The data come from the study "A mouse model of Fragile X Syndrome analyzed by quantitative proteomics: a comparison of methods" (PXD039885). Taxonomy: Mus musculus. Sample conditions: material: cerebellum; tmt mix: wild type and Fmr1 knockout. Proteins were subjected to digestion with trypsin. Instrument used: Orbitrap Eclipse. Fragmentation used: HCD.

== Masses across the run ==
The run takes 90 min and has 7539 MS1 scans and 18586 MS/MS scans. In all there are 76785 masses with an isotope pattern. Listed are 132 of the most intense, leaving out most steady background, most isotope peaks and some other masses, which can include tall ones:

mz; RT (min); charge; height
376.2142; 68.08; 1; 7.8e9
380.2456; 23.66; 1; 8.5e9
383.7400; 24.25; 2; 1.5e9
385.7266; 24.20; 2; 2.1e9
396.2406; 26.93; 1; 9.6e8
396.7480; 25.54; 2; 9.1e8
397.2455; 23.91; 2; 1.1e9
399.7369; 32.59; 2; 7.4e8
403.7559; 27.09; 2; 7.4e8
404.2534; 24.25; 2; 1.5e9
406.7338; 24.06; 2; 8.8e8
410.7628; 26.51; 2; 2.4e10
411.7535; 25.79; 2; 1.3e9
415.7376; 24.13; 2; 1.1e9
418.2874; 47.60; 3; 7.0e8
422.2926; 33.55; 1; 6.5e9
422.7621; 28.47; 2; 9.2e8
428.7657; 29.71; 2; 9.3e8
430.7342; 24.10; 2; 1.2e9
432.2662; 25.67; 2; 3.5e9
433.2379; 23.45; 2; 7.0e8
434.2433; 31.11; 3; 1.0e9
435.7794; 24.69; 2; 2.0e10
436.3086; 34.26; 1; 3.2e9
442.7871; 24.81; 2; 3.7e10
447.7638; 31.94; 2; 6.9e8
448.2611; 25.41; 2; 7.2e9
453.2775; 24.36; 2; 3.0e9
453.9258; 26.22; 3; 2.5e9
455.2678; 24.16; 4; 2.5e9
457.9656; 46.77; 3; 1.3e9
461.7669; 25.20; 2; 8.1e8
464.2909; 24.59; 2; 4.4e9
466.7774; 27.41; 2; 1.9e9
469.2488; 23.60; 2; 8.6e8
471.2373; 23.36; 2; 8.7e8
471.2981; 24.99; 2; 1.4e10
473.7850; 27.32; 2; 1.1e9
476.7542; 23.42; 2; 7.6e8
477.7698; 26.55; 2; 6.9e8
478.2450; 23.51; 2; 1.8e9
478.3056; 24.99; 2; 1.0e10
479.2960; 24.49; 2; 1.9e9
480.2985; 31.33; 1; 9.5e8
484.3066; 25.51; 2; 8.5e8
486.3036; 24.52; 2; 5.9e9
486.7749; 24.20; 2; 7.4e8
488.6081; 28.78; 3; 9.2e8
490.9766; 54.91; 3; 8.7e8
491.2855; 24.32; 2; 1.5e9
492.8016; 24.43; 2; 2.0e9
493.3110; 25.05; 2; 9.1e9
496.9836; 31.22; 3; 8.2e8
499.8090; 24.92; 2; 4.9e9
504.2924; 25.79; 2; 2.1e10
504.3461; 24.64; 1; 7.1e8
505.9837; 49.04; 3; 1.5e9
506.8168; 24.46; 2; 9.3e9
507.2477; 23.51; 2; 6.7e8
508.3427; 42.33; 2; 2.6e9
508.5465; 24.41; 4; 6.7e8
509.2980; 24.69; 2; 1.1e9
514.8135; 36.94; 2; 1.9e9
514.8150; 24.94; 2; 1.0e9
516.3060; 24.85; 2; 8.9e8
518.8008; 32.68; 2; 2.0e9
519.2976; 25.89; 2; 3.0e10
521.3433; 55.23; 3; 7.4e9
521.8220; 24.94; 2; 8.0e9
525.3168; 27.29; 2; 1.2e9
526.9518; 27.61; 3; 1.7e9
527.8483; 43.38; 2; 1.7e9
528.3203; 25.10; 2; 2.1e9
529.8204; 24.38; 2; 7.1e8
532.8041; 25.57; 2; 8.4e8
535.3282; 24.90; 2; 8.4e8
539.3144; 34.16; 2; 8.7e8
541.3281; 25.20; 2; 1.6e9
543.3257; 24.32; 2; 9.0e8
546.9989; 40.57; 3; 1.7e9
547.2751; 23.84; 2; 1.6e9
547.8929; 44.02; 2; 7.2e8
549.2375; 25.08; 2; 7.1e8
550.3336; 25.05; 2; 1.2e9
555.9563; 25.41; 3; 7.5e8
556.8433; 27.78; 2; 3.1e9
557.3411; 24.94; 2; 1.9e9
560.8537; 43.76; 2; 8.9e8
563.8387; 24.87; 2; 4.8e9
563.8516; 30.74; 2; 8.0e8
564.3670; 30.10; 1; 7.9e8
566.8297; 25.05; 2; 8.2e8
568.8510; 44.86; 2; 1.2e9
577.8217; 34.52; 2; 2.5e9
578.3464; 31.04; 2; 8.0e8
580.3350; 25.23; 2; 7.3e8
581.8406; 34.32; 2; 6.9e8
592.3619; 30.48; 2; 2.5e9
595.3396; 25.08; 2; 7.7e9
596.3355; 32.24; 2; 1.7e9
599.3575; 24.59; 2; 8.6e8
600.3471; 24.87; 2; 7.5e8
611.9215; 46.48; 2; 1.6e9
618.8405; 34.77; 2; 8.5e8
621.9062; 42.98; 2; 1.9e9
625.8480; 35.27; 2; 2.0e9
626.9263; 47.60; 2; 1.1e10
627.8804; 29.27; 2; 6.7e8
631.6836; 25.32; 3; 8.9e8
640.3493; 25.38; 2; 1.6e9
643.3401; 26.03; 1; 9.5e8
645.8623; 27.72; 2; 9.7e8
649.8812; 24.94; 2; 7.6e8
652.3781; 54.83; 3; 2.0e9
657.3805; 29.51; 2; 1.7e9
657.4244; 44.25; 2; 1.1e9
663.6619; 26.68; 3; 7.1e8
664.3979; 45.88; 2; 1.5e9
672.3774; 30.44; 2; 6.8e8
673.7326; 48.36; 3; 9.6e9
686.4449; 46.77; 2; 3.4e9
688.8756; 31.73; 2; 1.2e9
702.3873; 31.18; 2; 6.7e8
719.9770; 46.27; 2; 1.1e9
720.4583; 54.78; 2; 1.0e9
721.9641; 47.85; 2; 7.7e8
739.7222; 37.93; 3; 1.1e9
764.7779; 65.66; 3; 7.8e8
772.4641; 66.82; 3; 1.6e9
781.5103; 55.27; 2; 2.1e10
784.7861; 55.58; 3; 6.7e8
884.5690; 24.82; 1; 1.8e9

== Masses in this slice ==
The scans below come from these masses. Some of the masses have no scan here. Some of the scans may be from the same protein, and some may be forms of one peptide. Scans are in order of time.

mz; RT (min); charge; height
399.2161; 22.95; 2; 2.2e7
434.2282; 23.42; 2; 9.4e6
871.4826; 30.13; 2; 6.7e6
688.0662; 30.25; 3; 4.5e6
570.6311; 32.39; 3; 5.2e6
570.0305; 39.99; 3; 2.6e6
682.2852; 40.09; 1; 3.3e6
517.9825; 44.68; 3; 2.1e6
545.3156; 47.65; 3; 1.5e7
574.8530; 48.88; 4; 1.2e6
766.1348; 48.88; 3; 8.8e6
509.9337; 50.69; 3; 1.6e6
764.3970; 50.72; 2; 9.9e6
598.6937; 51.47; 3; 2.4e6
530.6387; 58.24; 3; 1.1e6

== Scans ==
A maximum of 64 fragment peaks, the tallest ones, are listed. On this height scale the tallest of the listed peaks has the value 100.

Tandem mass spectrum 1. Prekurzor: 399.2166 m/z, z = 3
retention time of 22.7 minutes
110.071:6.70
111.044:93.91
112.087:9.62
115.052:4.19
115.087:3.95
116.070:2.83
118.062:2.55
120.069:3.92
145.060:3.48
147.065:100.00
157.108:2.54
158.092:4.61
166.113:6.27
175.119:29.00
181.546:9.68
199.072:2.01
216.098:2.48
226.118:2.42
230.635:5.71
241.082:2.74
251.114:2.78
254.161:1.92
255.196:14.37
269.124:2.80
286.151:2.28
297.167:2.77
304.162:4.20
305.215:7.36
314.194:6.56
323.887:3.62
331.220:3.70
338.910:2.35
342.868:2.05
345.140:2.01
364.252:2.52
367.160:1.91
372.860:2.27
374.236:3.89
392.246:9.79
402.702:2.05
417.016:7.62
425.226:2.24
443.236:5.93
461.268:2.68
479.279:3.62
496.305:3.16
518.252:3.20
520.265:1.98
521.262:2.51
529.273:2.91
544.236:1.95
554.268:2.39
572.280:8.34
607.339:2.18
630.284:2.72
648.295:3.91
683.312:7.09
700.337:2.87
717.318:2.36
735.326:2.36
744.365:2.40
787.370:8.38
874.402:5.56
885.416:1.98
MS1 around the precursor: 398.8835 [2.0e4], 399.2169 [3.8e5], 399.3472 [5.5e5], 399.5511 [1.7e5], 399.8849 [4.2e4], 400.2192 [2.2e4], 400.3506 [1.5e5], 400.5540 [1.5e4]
Marked peaks: 175.119 y1+ +R, 331.220 y2+ +R, 166.113 y2++, 230.635 y3++ +E, 402.702 y6++ +SQE, 392.246 b1+ +(+304.21)-S, 479.279 b2+ +S, 607.339 b3+ +Q, 157.108 y1-H2O+, 158.092 y1-NH3+, 314.194 y2-NH3+, 443.236 y3-NH3+, 572.280 y4-NH3+, 286.151 y4-H2O++, 700.337 y5-NH3+, 787.370 y6-NH3+, 461.268 b2-H2O+, 364.252 a1+, 345.140 int(SQE), 112.087 imm R-NH3, 305.215 intact tag
Possible peptides:
* (+304.21)-SSQEERR (0.95)
Protein: [F-actin]-monooxygenase MICAL3 (Mical3, Q8CJ19)

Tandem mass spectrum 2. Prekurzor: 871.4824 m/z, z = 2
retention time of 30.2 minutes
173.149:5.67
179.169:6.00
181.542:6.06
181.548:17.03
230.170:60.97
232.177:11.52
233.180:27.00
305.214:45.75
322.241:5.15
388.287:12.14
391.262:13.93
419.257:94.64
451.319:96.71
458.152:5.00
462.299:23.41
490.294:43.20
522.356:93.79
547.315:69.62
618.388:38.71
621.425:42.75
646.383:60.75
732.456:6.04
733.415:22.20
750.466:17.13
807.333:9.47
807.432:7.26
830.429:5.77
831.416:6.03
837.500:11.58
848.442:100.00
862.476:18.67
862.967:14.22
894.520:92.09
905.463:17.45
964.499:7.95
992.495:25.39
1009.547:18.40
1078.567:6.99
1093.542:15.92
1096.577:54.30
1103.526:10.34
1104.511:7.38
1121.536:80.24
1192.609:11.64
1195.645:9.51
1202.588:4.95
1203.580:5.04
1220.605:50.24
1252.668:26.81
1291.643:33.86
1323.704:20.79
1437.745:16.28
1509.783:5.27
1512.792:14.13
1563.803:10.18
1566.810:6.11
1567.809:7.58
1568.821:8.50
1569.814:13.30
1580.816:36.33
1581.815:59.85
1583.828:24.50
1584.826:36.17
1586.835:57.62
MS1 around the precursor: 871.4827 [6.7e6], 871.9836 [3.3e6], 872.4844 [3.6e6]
Marked peaks: 451.319 y1+ +K(+304.21), 522.356 y2+ +A, 621.425 y3+ +V, 750.466 y4+ +E, 837.500 y5+ +S, 894.520 y6+ +G, 1009.547 y7+ +D, 1096.577 y8+ +S, 1195.645 y9+ +V, 1252.668 y10+ +G, 1323.704 y11+ +A, 419.257 b1+ +(+304.21)-N, 490.294 b2+ +A, 547.315 b3+ +G, 646.383 b4+ +V, 733.415 b5+ +S, 848.442 b6+ +D, 905.463 b7+ +G, 992.495 b8+ +S, 1121.536 b9+ +E, 1220.605 b10+ +V, 1291.643 b11+ +A, 732.456 y4-H2O+, 1078.567 y8-H2O+, 830.429 b6-H2O+, 831.416 b6-NH3+, 1103.526 b9-H2O+, 1104.511 b9-NH3+, 1202.588 b10-H2O+, 1203.580 b10-NH3+, 391.262 a1+, 462.299 a2+, 618.388 a4+, 964.499 a8+, 1093.542 a9+, 1192.609 a10+, 862.476 precursor-H2O++, 862.967 precursor-NH3++, 305.214 intact tag
Possible peptides:
* (+304.21)-NAGVSDGSEVAK(+304.21) (0.99)
Protein: Adenosine 5'-monophosphoramidase HINT2 (Hint2, Q9D0S9)

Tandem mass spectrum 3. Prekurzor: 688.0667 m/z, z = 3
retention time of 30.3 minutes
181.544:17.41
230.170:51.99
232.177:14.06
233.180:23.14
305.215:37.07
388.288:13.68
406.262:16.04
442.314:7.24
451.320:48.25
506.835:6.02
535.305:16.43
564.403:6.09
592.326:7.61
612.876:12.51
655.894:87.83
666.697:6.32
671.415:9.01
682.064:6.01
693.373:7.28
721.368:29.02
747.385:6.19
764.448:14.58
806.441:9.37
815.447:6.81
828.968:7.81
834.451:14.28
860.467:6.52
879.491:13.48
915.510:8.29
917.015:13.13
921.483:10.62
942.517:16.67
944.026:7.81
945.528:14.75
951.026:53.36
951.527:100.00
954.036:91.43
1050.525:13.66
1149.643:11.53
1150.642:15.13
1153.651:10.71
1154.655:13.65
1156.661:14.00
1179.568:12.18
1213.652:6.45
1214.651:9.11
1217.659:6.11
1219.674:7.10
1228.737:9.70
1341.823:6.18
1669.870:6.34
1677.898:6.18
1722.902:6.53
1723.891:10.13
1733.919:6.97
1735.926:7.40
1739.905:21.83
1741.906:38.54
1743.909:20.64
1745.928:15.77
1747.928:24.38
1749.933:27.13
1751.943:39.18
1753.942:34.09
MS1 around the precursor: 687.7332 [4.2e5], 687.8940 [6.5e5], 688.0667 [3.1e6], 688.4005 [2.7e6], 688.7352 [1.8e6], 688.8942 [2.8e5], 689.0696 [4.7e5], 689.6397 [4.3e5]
Marked peaks: 451.320 y1+ +K(+304.21), 442.314 y2++ +K(+304.21), 506.835 y3++ +E, 1228.737 y5+ +SE, 1341.823 y6+ +L, 671.415 y6++, 764.448 y8++ +GE, 828.968 y9++ +E, 406.262 b1+ +(+304.21)-T, 535.305 b2+ +E, 592.326 b3+ +G, 721.368 b4+ +E, 834.451 b5+ +L, 921.483 b6+ +S, 1050.525 b7+ +E, 1179.568 b8+ +E, 806.441 b9++ +K(+304.21), 693.373 a4+, 682.064 precursor-H2O+++, 305.215 intact tag
Possible peptides:
* (+304.21)-TEGELSEEK(+304.21)K(+304.21) (0.99)
Protein: [F-actin]-monooxygenase MICAL3 (Mical3, Q8CJ19)

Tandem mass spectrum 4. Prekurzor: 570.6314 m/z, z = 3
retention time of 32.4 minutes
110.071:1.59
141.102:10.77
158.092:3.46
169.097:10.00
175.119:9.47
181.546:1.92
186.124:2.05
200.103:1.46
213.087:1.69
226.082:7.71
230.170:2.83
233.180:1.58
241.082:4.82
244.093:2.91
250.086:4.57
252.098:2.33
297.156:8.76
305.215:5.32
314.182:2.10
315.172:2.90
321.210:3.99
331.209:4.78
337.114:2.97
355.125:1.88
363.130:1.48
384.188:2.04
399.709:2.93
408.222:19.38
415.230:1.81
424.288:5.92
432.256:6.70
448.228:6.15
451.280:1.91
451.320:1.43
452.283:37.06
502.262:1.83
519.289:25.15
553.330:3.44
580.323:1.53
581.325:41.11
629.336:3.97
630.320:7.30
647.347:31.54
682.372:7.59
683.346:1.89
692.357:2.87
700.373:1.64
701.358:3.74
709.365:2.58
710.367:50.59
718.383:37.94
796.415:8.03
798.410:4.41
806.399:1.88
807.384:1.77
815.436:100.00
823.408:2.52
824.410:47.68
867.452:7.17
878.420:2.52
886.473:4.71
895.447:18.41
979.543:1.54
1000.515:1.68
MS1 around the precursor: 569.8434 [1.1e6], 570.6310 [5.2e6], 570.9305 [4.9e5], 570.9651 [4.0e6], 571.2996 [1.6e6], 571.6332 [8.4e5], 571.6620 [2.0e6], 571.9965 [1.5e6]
Marked peaks: 175.119 y1+ +R, 331.209 y3+ +GV, 432.256 y4+ +T, 519.289 y5+ +S, 647.347 y6+ +Q, 718.383 y7+ +A, 815.436 y8+ +P, 408.222 y8++, 886.473 y9+ +A, 1000.515 y10+ +N, 452.283 b1+ +(+304.21)-F, 581.325 b2+ +E, 710.367 b3+ +E, 824.410 b4+ +N, 895.447 b5+ +A, 158.092 y1-NH3+, 314.182 y3-NH3+, 415.230 y4-NH3+, 502.262 y5-NH3+, 629.336 y6-H2O+, 630.320 y6-NH3+, 315.172 y6-H2O++, 700.373 y7-H2O+, 701.358 y7-NH3+, 798.410 y8-NH3+, 399.709 y8-NH3++, 692.357 b3-H2O+, 806.399 b4-H2O+, 807.384 b4-NH3+, 878.420 b5-NH3+, 424.288 a1+, 553.330 a2+, 682.372 a3+, 796.415 a4+, 867.452 a5+, 141.102 int(AP-CO), 169.097 int(AP), 200.103 int(AQ), 226.082 int(EN-H2O), 244.093 int(EN), 297.156 int(PAQ), 384.188 int(PAQS), 305.215 intact tag
Possible peptides:
* (+304.21)-FEENAPAQSTGVR (0.99)
Protein: [F-actin]-monooxygenase MICAL3 (Mical3, Q8CJ19)

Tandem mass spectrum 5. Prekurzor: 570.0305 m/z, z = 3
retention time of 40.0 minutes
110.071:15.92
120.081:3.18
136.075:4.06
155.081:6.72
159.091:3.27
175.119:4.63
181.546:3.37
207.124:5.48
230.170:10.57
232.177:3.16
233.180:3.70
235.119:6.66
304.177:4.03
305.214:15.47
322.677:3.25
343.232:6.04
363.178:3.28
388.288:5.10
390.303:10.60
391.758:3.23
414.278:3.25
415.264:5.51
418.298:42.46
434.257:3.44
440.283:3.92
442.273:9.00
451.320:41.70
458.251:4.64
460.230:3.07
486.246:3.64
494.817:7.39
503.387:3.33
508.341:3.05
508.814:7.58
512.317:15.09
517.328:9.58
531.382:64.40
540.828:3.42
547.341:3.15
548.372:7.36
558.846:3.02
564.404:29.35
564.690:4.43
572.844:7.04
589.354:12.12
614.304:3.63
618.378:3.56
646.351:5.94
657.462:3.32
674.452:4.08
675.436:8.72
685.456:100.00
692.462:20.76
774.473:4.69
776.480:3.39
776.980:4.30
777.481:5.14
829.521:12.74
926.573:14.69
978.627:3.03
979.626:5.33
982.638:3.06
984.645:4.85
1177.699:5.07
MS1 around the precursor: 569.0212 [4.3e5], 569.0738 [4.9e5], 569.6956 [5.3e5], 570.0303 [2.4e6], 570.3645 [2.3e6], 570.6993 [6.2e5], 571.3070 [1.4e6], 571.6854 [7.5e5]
Marked peaks: 451.320 y1+ +K(+304.21), 564.404 y2+ +L, 692.462 y3+ +Q, 829.521 y4+ +H, 415.264 y4++, 926.573 y5+ +P, 512.317 y6++ +P, 540.828 y7++ +G, 1177.699 y8+ +P, 589.354 y8++, 418.298 b1+ +(+304.21)-L, 531.382 b2+ +L, 685.456 b4+ +PG, 508.814 b7++ +PPH, 572.844 b8++ +Q, 674.452 y3-H2O+, 675.436 y3-NH3+, 390.303 a1+, 503.387 a2+, 657.462 a4+, 155.081 int(PG), 207.124 int(PH-CO), 235.119 int(PH), 363.178 int(PHQ), 460.230 int(PPHQ), 486.246 int(PGPPH), 614.304 int(PGPPHQ), 110.071 imm H, 305.214 intact tag
Possible peptides:
* (+304.21)-LLPGPPHQLK(+304.21) (0.99)
Protein: Structural maintenance of chromosomes flexible hinge domain-containing protein 1 (Smchd1, Q6P5D8)

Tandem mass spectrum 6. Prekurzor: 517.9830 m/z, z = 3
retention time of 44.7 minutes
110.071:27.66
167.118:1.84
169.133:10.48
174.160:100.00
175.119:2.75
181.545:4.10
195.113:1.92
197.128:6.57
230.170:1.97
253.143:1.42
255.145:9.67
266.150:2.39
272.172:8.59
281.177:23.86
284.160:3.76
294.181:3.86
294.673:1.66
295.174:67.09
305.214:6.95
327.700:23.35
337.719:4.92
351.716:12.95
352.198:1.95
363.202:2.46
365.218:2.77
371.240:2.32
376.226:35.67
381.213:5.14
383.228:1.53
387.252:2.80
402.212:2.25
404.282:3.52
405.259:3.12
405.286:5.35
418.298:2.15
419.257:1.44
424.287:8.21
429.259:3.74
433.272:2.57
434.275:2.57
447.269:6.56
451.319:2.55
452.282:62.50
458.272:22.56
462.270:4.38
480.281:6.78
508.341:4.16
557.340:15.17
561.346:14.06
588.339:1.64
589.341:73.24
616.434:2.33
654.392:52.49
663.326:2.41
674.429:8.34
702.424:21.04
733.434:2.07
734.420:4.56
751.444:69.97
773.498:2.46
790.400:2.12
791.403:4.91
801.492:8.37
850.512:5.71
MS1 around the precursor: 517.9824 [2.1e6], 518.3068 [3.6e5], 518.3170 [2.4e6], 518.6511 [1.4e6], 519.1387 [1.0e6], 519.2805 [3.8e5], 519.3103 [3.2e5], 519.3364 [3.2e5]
Marked peaks: 175.119 y1+ +R, 272.172 y2+ +P, 371.240 y3+ +V, 458.272 y4+ +S, 557.340 y5+ +V, 654.392 y6+ +P, 327.700 y6++, 751.444 y7+ +P, 376.226 y7++, 850.512 y8+ +V, 452.282 b1+ +(+304.21)-F, 589.341 b2+ +H, 295.174 b2++, 702.424 b3+ +L, 351.716 b3++, 801.492 b4+ +V, 255.145 y2-NH3+, 733.434 y7-H2O+, 734.420 y7-NH3+, 424.287 a1+, 561.346 a2+, 674.429 a3+, 773.498 a4+, 167.118 int(PP-CO), 169.133 int(VP-CO), 195.113 int(PP), 197.128 int(VP), 266.150 int(PVS-H2O), 284.160 int(PVS), 294.181 int(VPP), 381.213 int(PPVS), 383.228 int(PVSV), 447.269 int(HLVP), 480.281 int(PPVSV), 110.071 imm H, 305.214 intact tag
Possible peptides:
* (+304.21)-FHLVPPVSVPR (0.99)
Protein: Membrane-associated phosphatidylinositol transfer protein 3 (Pitpnm3, Q3UHE1)

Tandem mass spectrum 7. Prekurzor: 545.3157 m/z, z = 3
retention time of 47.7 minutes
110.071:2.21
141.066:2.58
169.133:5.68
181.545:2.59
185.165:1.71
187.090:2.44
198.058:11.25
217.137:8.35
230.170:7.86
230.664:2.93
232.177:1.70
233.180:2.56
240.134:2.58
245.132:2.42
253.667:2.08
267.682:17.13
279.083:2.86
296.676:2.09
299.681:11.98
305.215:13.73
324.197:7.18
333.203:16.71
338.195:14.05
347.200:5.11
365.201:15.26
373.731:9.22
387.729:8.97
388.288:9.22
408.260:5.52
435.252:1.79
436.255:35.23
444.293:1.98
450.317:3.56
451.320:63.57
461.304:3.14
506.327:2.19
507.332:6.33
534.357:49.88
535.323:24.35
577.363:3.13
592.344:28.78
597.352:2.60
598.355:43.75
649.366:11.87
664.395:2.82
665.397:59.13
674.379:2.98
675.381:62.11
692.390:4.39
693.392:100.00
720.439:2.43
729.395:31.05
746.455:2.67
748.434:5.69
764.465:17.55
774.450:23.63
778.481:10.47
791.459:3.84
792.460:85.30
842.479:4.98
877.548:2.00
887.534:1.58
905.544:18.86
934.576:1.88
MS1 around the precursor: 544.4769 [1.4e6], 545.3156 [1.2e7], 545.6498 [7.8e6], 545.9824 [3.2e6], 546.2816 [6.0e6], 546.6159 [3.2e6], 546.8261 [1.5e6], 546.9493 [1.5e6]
Marked peaks: 451.320 y1+ +K(+304.21), 598.355 y2+ +M(+15.99), 299.681 y2++, 729.395 y3+ +M, 365.201 y3++, 842.479 y4+ +I, 436.255 b1+ +(+304.21)-M, 535.323 b2+ +V, 592.344 b3+ +G, 693.392 b4+ +T, 792.460 b5+ +V, 905.544 b6+ +I, 534.357 y2-CH4SO+, 267.682 y2-CH4SO++, 333.203 y3-CH4SO++, 778.481 y4-CH4SO+, 675.381 b4-H2O+, 774.450 b5-H2O+, 887.534 b6-H2O+, 408.260 a1+, 507.332 a2+, 665.397 a4+, 764.465 a5+, 877.548 a6+, 217.137 int(IM-CO), 245.132 int(IM), 279.083 int(MM(+15.99)), 305.215 intact tag
Possible peptides:
* (+304.21)-MVGTVIMM(+15.99)K(+304.21) (0.99)
Protein: Visinin-like protein 1 (Vsnl1, P62761)

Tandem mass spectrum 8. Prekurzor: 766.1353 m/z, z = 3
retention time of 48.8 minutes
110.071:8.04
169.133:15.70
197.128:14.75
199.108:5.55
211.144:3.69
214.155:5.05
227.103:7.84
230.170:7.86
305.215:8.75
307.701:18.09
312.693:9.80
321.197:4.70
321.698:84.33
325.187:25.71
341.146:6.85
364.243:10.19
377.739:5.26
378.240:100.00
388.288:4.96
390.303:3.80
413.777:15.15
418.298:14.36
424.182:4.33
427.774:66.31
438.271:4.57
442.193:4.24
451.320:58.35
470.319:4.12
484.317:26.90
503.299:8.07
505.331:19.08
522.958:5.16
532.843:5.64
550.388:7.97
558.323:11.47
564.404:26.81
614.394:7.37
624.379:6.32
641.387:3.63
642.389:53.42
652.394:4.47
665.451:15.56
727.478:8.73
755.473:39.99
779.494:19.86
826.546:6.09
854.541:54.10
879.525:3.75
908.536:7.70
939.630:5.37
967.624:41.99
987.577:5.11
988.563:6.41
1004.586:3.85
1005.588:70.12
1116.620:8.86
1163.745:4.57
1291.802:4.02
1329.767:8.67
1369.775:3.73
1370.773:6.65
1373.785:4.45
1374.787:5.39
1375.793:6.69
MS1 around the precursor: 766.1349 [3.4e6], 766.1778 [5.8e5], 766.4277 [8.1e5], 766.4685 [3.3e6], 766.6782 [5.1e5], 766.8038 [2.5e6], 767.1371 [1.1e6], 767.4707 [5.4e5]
Marked peaks: 451.320 y1+ +K(+304.21), 564.404 y2+ +L, 665.451 y3+ +T, 779.494 y4+ +N, 908.536 y5+ +E, 1005.588 y6+ +P, 503.299 y6++, 1329.767 y9+ +PVQ, 418.298 b1+ +(+304.21)-I, 505.331 b2+ +S, 642.389 b3+ +H, 321.698 b3++, 755.473 b4+ +L, 378.240 b4++, 854.541 b5+ +V, 427.774 b5++, 967.624 b6+ +L, 484.317 b6++, 532.843 b7++ +P, 1163.745 b8+ +V, 1291.802 b9+ +Q, 987.577 y6-H2O+, 988.563 y6-NH3+, 1116.620 y7-NH3+, 558.323 y7-H2O++, 624.379 b3-H2O+, 312.693 b3-H2O++, 390.303 a1+, 614.394 a3+, 727.478 a4+, 826.546 a5+, 939.630 a6+, 169.133 int(PV-CO), 197.128 int(PV), 199.108 int(PE-CO), 211.144 int(LP), 227.103 int(PE), 325.187 int(PVQ), 341.146 int(PEN), 438.271 int(LPVQ), 442.193 int(PENT), 110.071 imm H, 305.215 intact tag
Possible peptides:
* (+304.21)-ISHLVLPVQPENTLK(+304.21) (0.99)
Protein: Torsin-1A-interacting protein 1 (Tor1aip1, Q921T2)

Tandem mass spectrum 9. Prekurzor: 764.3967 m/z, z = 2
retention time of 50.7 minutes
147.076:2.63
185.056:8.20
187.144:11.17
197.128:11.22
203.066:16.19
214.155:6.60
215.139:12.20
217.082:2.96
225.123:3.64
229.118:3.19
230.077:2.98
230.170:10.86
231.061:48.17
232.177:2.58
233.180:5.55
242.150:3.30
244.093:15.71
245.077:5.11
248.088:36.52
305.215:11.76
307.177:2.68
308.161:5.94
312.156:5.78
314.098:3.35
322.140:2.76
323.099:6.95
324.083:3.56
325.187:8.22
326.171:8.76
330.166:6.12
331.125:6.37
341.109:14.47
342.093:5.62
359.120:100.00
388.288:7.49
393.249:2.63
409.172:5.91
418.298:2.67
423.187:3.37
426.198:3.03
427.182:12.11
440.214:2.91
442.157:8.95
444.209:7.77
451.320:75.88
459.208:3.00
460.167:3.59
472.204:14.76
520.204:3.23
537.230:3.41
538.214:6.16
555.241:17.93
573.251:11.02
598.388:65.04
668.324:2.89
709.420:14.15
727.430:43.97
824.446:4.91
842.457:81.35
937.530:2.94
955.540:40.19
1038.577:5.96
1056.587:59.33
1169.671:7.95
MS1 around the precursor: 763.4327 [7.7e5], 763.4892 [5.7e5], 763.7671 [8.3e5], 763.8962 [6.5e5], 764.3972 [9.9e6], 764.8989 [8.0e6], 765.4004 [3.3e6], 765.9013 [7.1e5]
Marked peaks: 451.320 y1+ +K(+304.21), 598.388 y2+ +F, 727.430 y3+ +E, 842.457 y4+ +D, 955.540 y5+ +L, 1056.587 y6+ +T, 1169.671 y7+ +I, 231.061 b2+ +DD, 359.120 b3+ +Q, 472.204 b4+ +I, 573.251 b5+ +T, 709.420 y3-H2O+, 824.446 y4-H2O+, 937.530 y5-H2O+, 1038.577 y6-H2O+, 341.109 b3-H2O+, 342.093 b3-NH3+, 555.241 b5-H2O+, 668.324 b6-H2O+, 203.066 a2+, 331.125 a3+, 444.209 a4+, 187.144 int(IT-CO), 197.128 int(IT-H2O), 214.155 int(QI-CO), 215.139 int(IT), 217.082 int(DE-CO), 229.118 int(LD), 242.150 int(QI), 244.093 int(DQ), 245.077 int(DE), 312.156 int(TLD-H2O), 330.166 int(TLD), 459.208 int(TLDE), 305.215 intact tag
Possible peptides:
* DDQITLDEFK(+304.21) (0.99)
Protein: Visinin-like protein 1 (Vsnl1, P62761)

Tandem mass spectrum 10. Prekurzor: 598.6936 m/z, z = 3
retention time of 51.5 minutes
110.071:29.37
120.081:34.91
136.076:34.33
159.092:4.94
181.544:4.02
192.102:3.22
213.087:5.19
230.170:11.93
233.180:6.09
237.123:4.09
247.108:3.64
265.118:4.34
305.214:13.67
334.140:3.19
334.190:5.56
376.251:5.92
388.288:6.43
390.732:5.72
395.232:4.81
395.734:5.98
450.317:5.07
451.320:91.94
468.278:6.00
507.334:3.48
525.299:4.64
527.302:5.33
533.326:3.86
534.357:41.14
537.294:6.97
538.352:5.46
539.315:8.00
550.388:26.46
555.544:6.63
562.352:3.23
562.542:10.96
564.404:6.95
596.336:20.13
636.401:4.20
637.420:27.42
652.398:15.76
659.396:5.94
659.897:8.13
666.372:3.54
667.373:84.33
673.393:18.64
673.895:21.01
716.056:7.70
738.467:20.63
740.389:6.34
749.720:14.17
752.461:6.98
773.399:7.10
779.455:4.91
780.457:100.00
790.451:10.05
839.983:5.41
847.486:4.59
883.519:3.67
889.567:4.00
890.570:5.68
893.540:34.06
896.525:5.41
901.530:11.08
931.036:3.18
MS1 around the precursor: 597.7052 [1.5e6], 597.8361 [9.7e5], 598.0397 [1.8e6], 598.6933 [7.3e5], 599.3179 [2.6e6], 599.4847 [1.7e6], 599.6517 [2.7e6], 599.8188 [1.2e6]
Marked peaks: 451.320 y1+ +K(+304.21), 550.388 y2+ +V, 637.420 y3+ +S, 738.467 y4+ +T, 901.530 y5+ +Y, 468.278 b1+ +(+304.21)-Y, 525.299 b2+ +G, 596.336 b3+ +A, 667.373 b4+ +A, 780.457 b5+ +L, 893.540 b6+ +I, 883.519 y5-H2O+, 752.461 a5+, 237.123 int(YT-CO), 247.108 int(YT-H2O), 265.118 int(YT), 136.076 imm Y, 305.214 intact tag
Possible peptides:
* (+304.21)-YGAALIYTSVK(+304.21) (0.99)
Protein: Cytoplasmic dynein 1 light intermediate chain 1 (Dync1li1, Q8R1Q8) (or a close relative)

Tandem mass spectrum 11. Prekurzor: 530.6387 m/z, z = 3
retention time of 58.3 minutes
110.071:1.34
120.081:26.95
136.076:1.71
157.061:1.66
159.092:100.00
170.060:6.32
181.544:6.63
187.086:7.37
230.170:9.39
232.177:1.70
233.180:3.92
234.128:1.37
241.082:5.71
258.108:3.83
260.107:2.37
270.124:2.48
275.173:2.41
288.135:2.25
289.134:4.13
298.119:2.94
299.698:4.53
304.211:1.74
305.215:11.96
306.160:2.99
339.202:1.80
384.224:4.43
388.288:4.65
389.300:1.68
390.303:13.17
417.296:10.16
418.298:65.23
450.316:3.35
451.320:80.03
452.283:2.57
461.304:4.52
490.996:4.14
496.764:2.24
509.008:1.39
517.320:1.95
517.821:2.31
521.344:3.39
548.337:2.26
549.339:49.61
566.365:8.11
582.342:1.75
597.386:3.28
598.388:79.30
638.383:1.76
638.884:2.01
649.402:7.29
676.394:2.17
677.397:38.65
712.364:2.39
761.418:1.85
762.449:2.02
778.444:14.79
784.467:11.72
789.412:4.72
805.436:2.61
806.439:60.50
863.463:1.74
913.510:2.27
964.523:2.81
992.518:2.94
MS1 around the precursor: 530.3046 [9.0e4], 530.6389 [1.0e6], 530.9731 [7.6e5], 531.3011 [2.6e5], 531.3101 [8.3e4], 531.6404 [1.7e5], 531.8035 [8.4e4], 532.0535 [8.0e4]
Marked peaks: 451.320 y1+ +K(+304.21), 598.388 y2+ +F, 299.698 y2++, 784.467 y3+ +W, 913.510 y4+ +E, 418.298 b1+ +(+304.21)-L, 549.339 b2+ +M, 677.397 b3+ +Q, 806.439 b4+ +E, 992.518 b5+ +W, 384.224 y3-NH3++, 789.412 b4-NH3+, 390.303 a1+, 521.344 a2+, 649.402 a3+, 778.444 a4+, 964.523 a5+, 258.108 int(QE), 260.107 int(MQ), 120.081 imm F, 159.092 imm W, 305.215 intact tag
Possible peptides:
* (+304.21)-LMQEWFK(+304.21) (0.99)
Protein: [F-actin]-monooxygenase MICAL3 (Mical3, Q8CJ19)

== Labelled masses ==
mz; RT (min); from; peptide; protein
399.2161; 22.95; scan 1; (+304.21)-SSQEERR; Mical3
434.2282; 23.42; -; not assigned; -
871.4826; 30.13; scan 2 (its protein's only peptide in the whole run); (+304.21)-NAGVSDGSEVAK(+304.21); Hint2 (rests on one peptide)
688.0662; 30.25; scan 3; (+304.21)-TEGELSEEK(+304.21)K(+304.21); Mical3
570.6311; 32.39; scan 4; (+304.21)-FEENAPAQSTGVR; Mical3
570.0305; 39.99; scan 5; (+304.21)-LLPGPPHQLK(+304.21); Smchd1
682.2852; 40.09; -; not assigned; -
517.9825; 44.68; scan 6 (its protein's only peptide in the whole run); (+304.21)-FHLVPPVSVPR; Pitpnm3 (rests on one peptide)
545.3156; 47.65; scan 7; (+304.21)-MVGTVIMM(+15.99)K(+304.21); Vsnl1
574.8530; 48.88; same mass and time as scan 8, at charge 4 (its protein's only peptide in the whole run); (+304.21)-ISHLVLPVQPENTLK(+304.21); Tor1aip1 (rests on one peptide)
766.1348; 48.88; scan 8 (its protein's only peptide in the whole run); (+304.21)-ISHLVLPVQPENTLK(+304.21); Tor1aip1 (rests on one peptide)
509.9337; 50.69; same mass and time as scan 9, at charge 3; DDQITLDEFK(+304.21); Vsnl1
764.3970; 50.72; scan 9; DDQITLDEFK(+304.21); Vsnl1
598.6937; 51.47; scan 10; (+304.21)-YGAALIYTSVK(+304.21); Dync1li1 (or a close relative)
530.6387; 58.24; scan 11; (+304.21)-LMQEWFK(+304.21); Mical3

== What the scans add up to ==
- Scans 1, 3, 4 and 11: 4 peptides of [F-actin]-monooxygenase MICAL3 (Mical3, Q8CJ19). These scans cover residues 733-745, 1412-1418, 1884-1890 and 1937-1946 of its 1993 residues.
- Scans 7 and 9: 2 peptides of Visinin-like protein 1 (Vsnl1, P62761). These scans cover residues 131-139 and 163-172 of its 191 residues.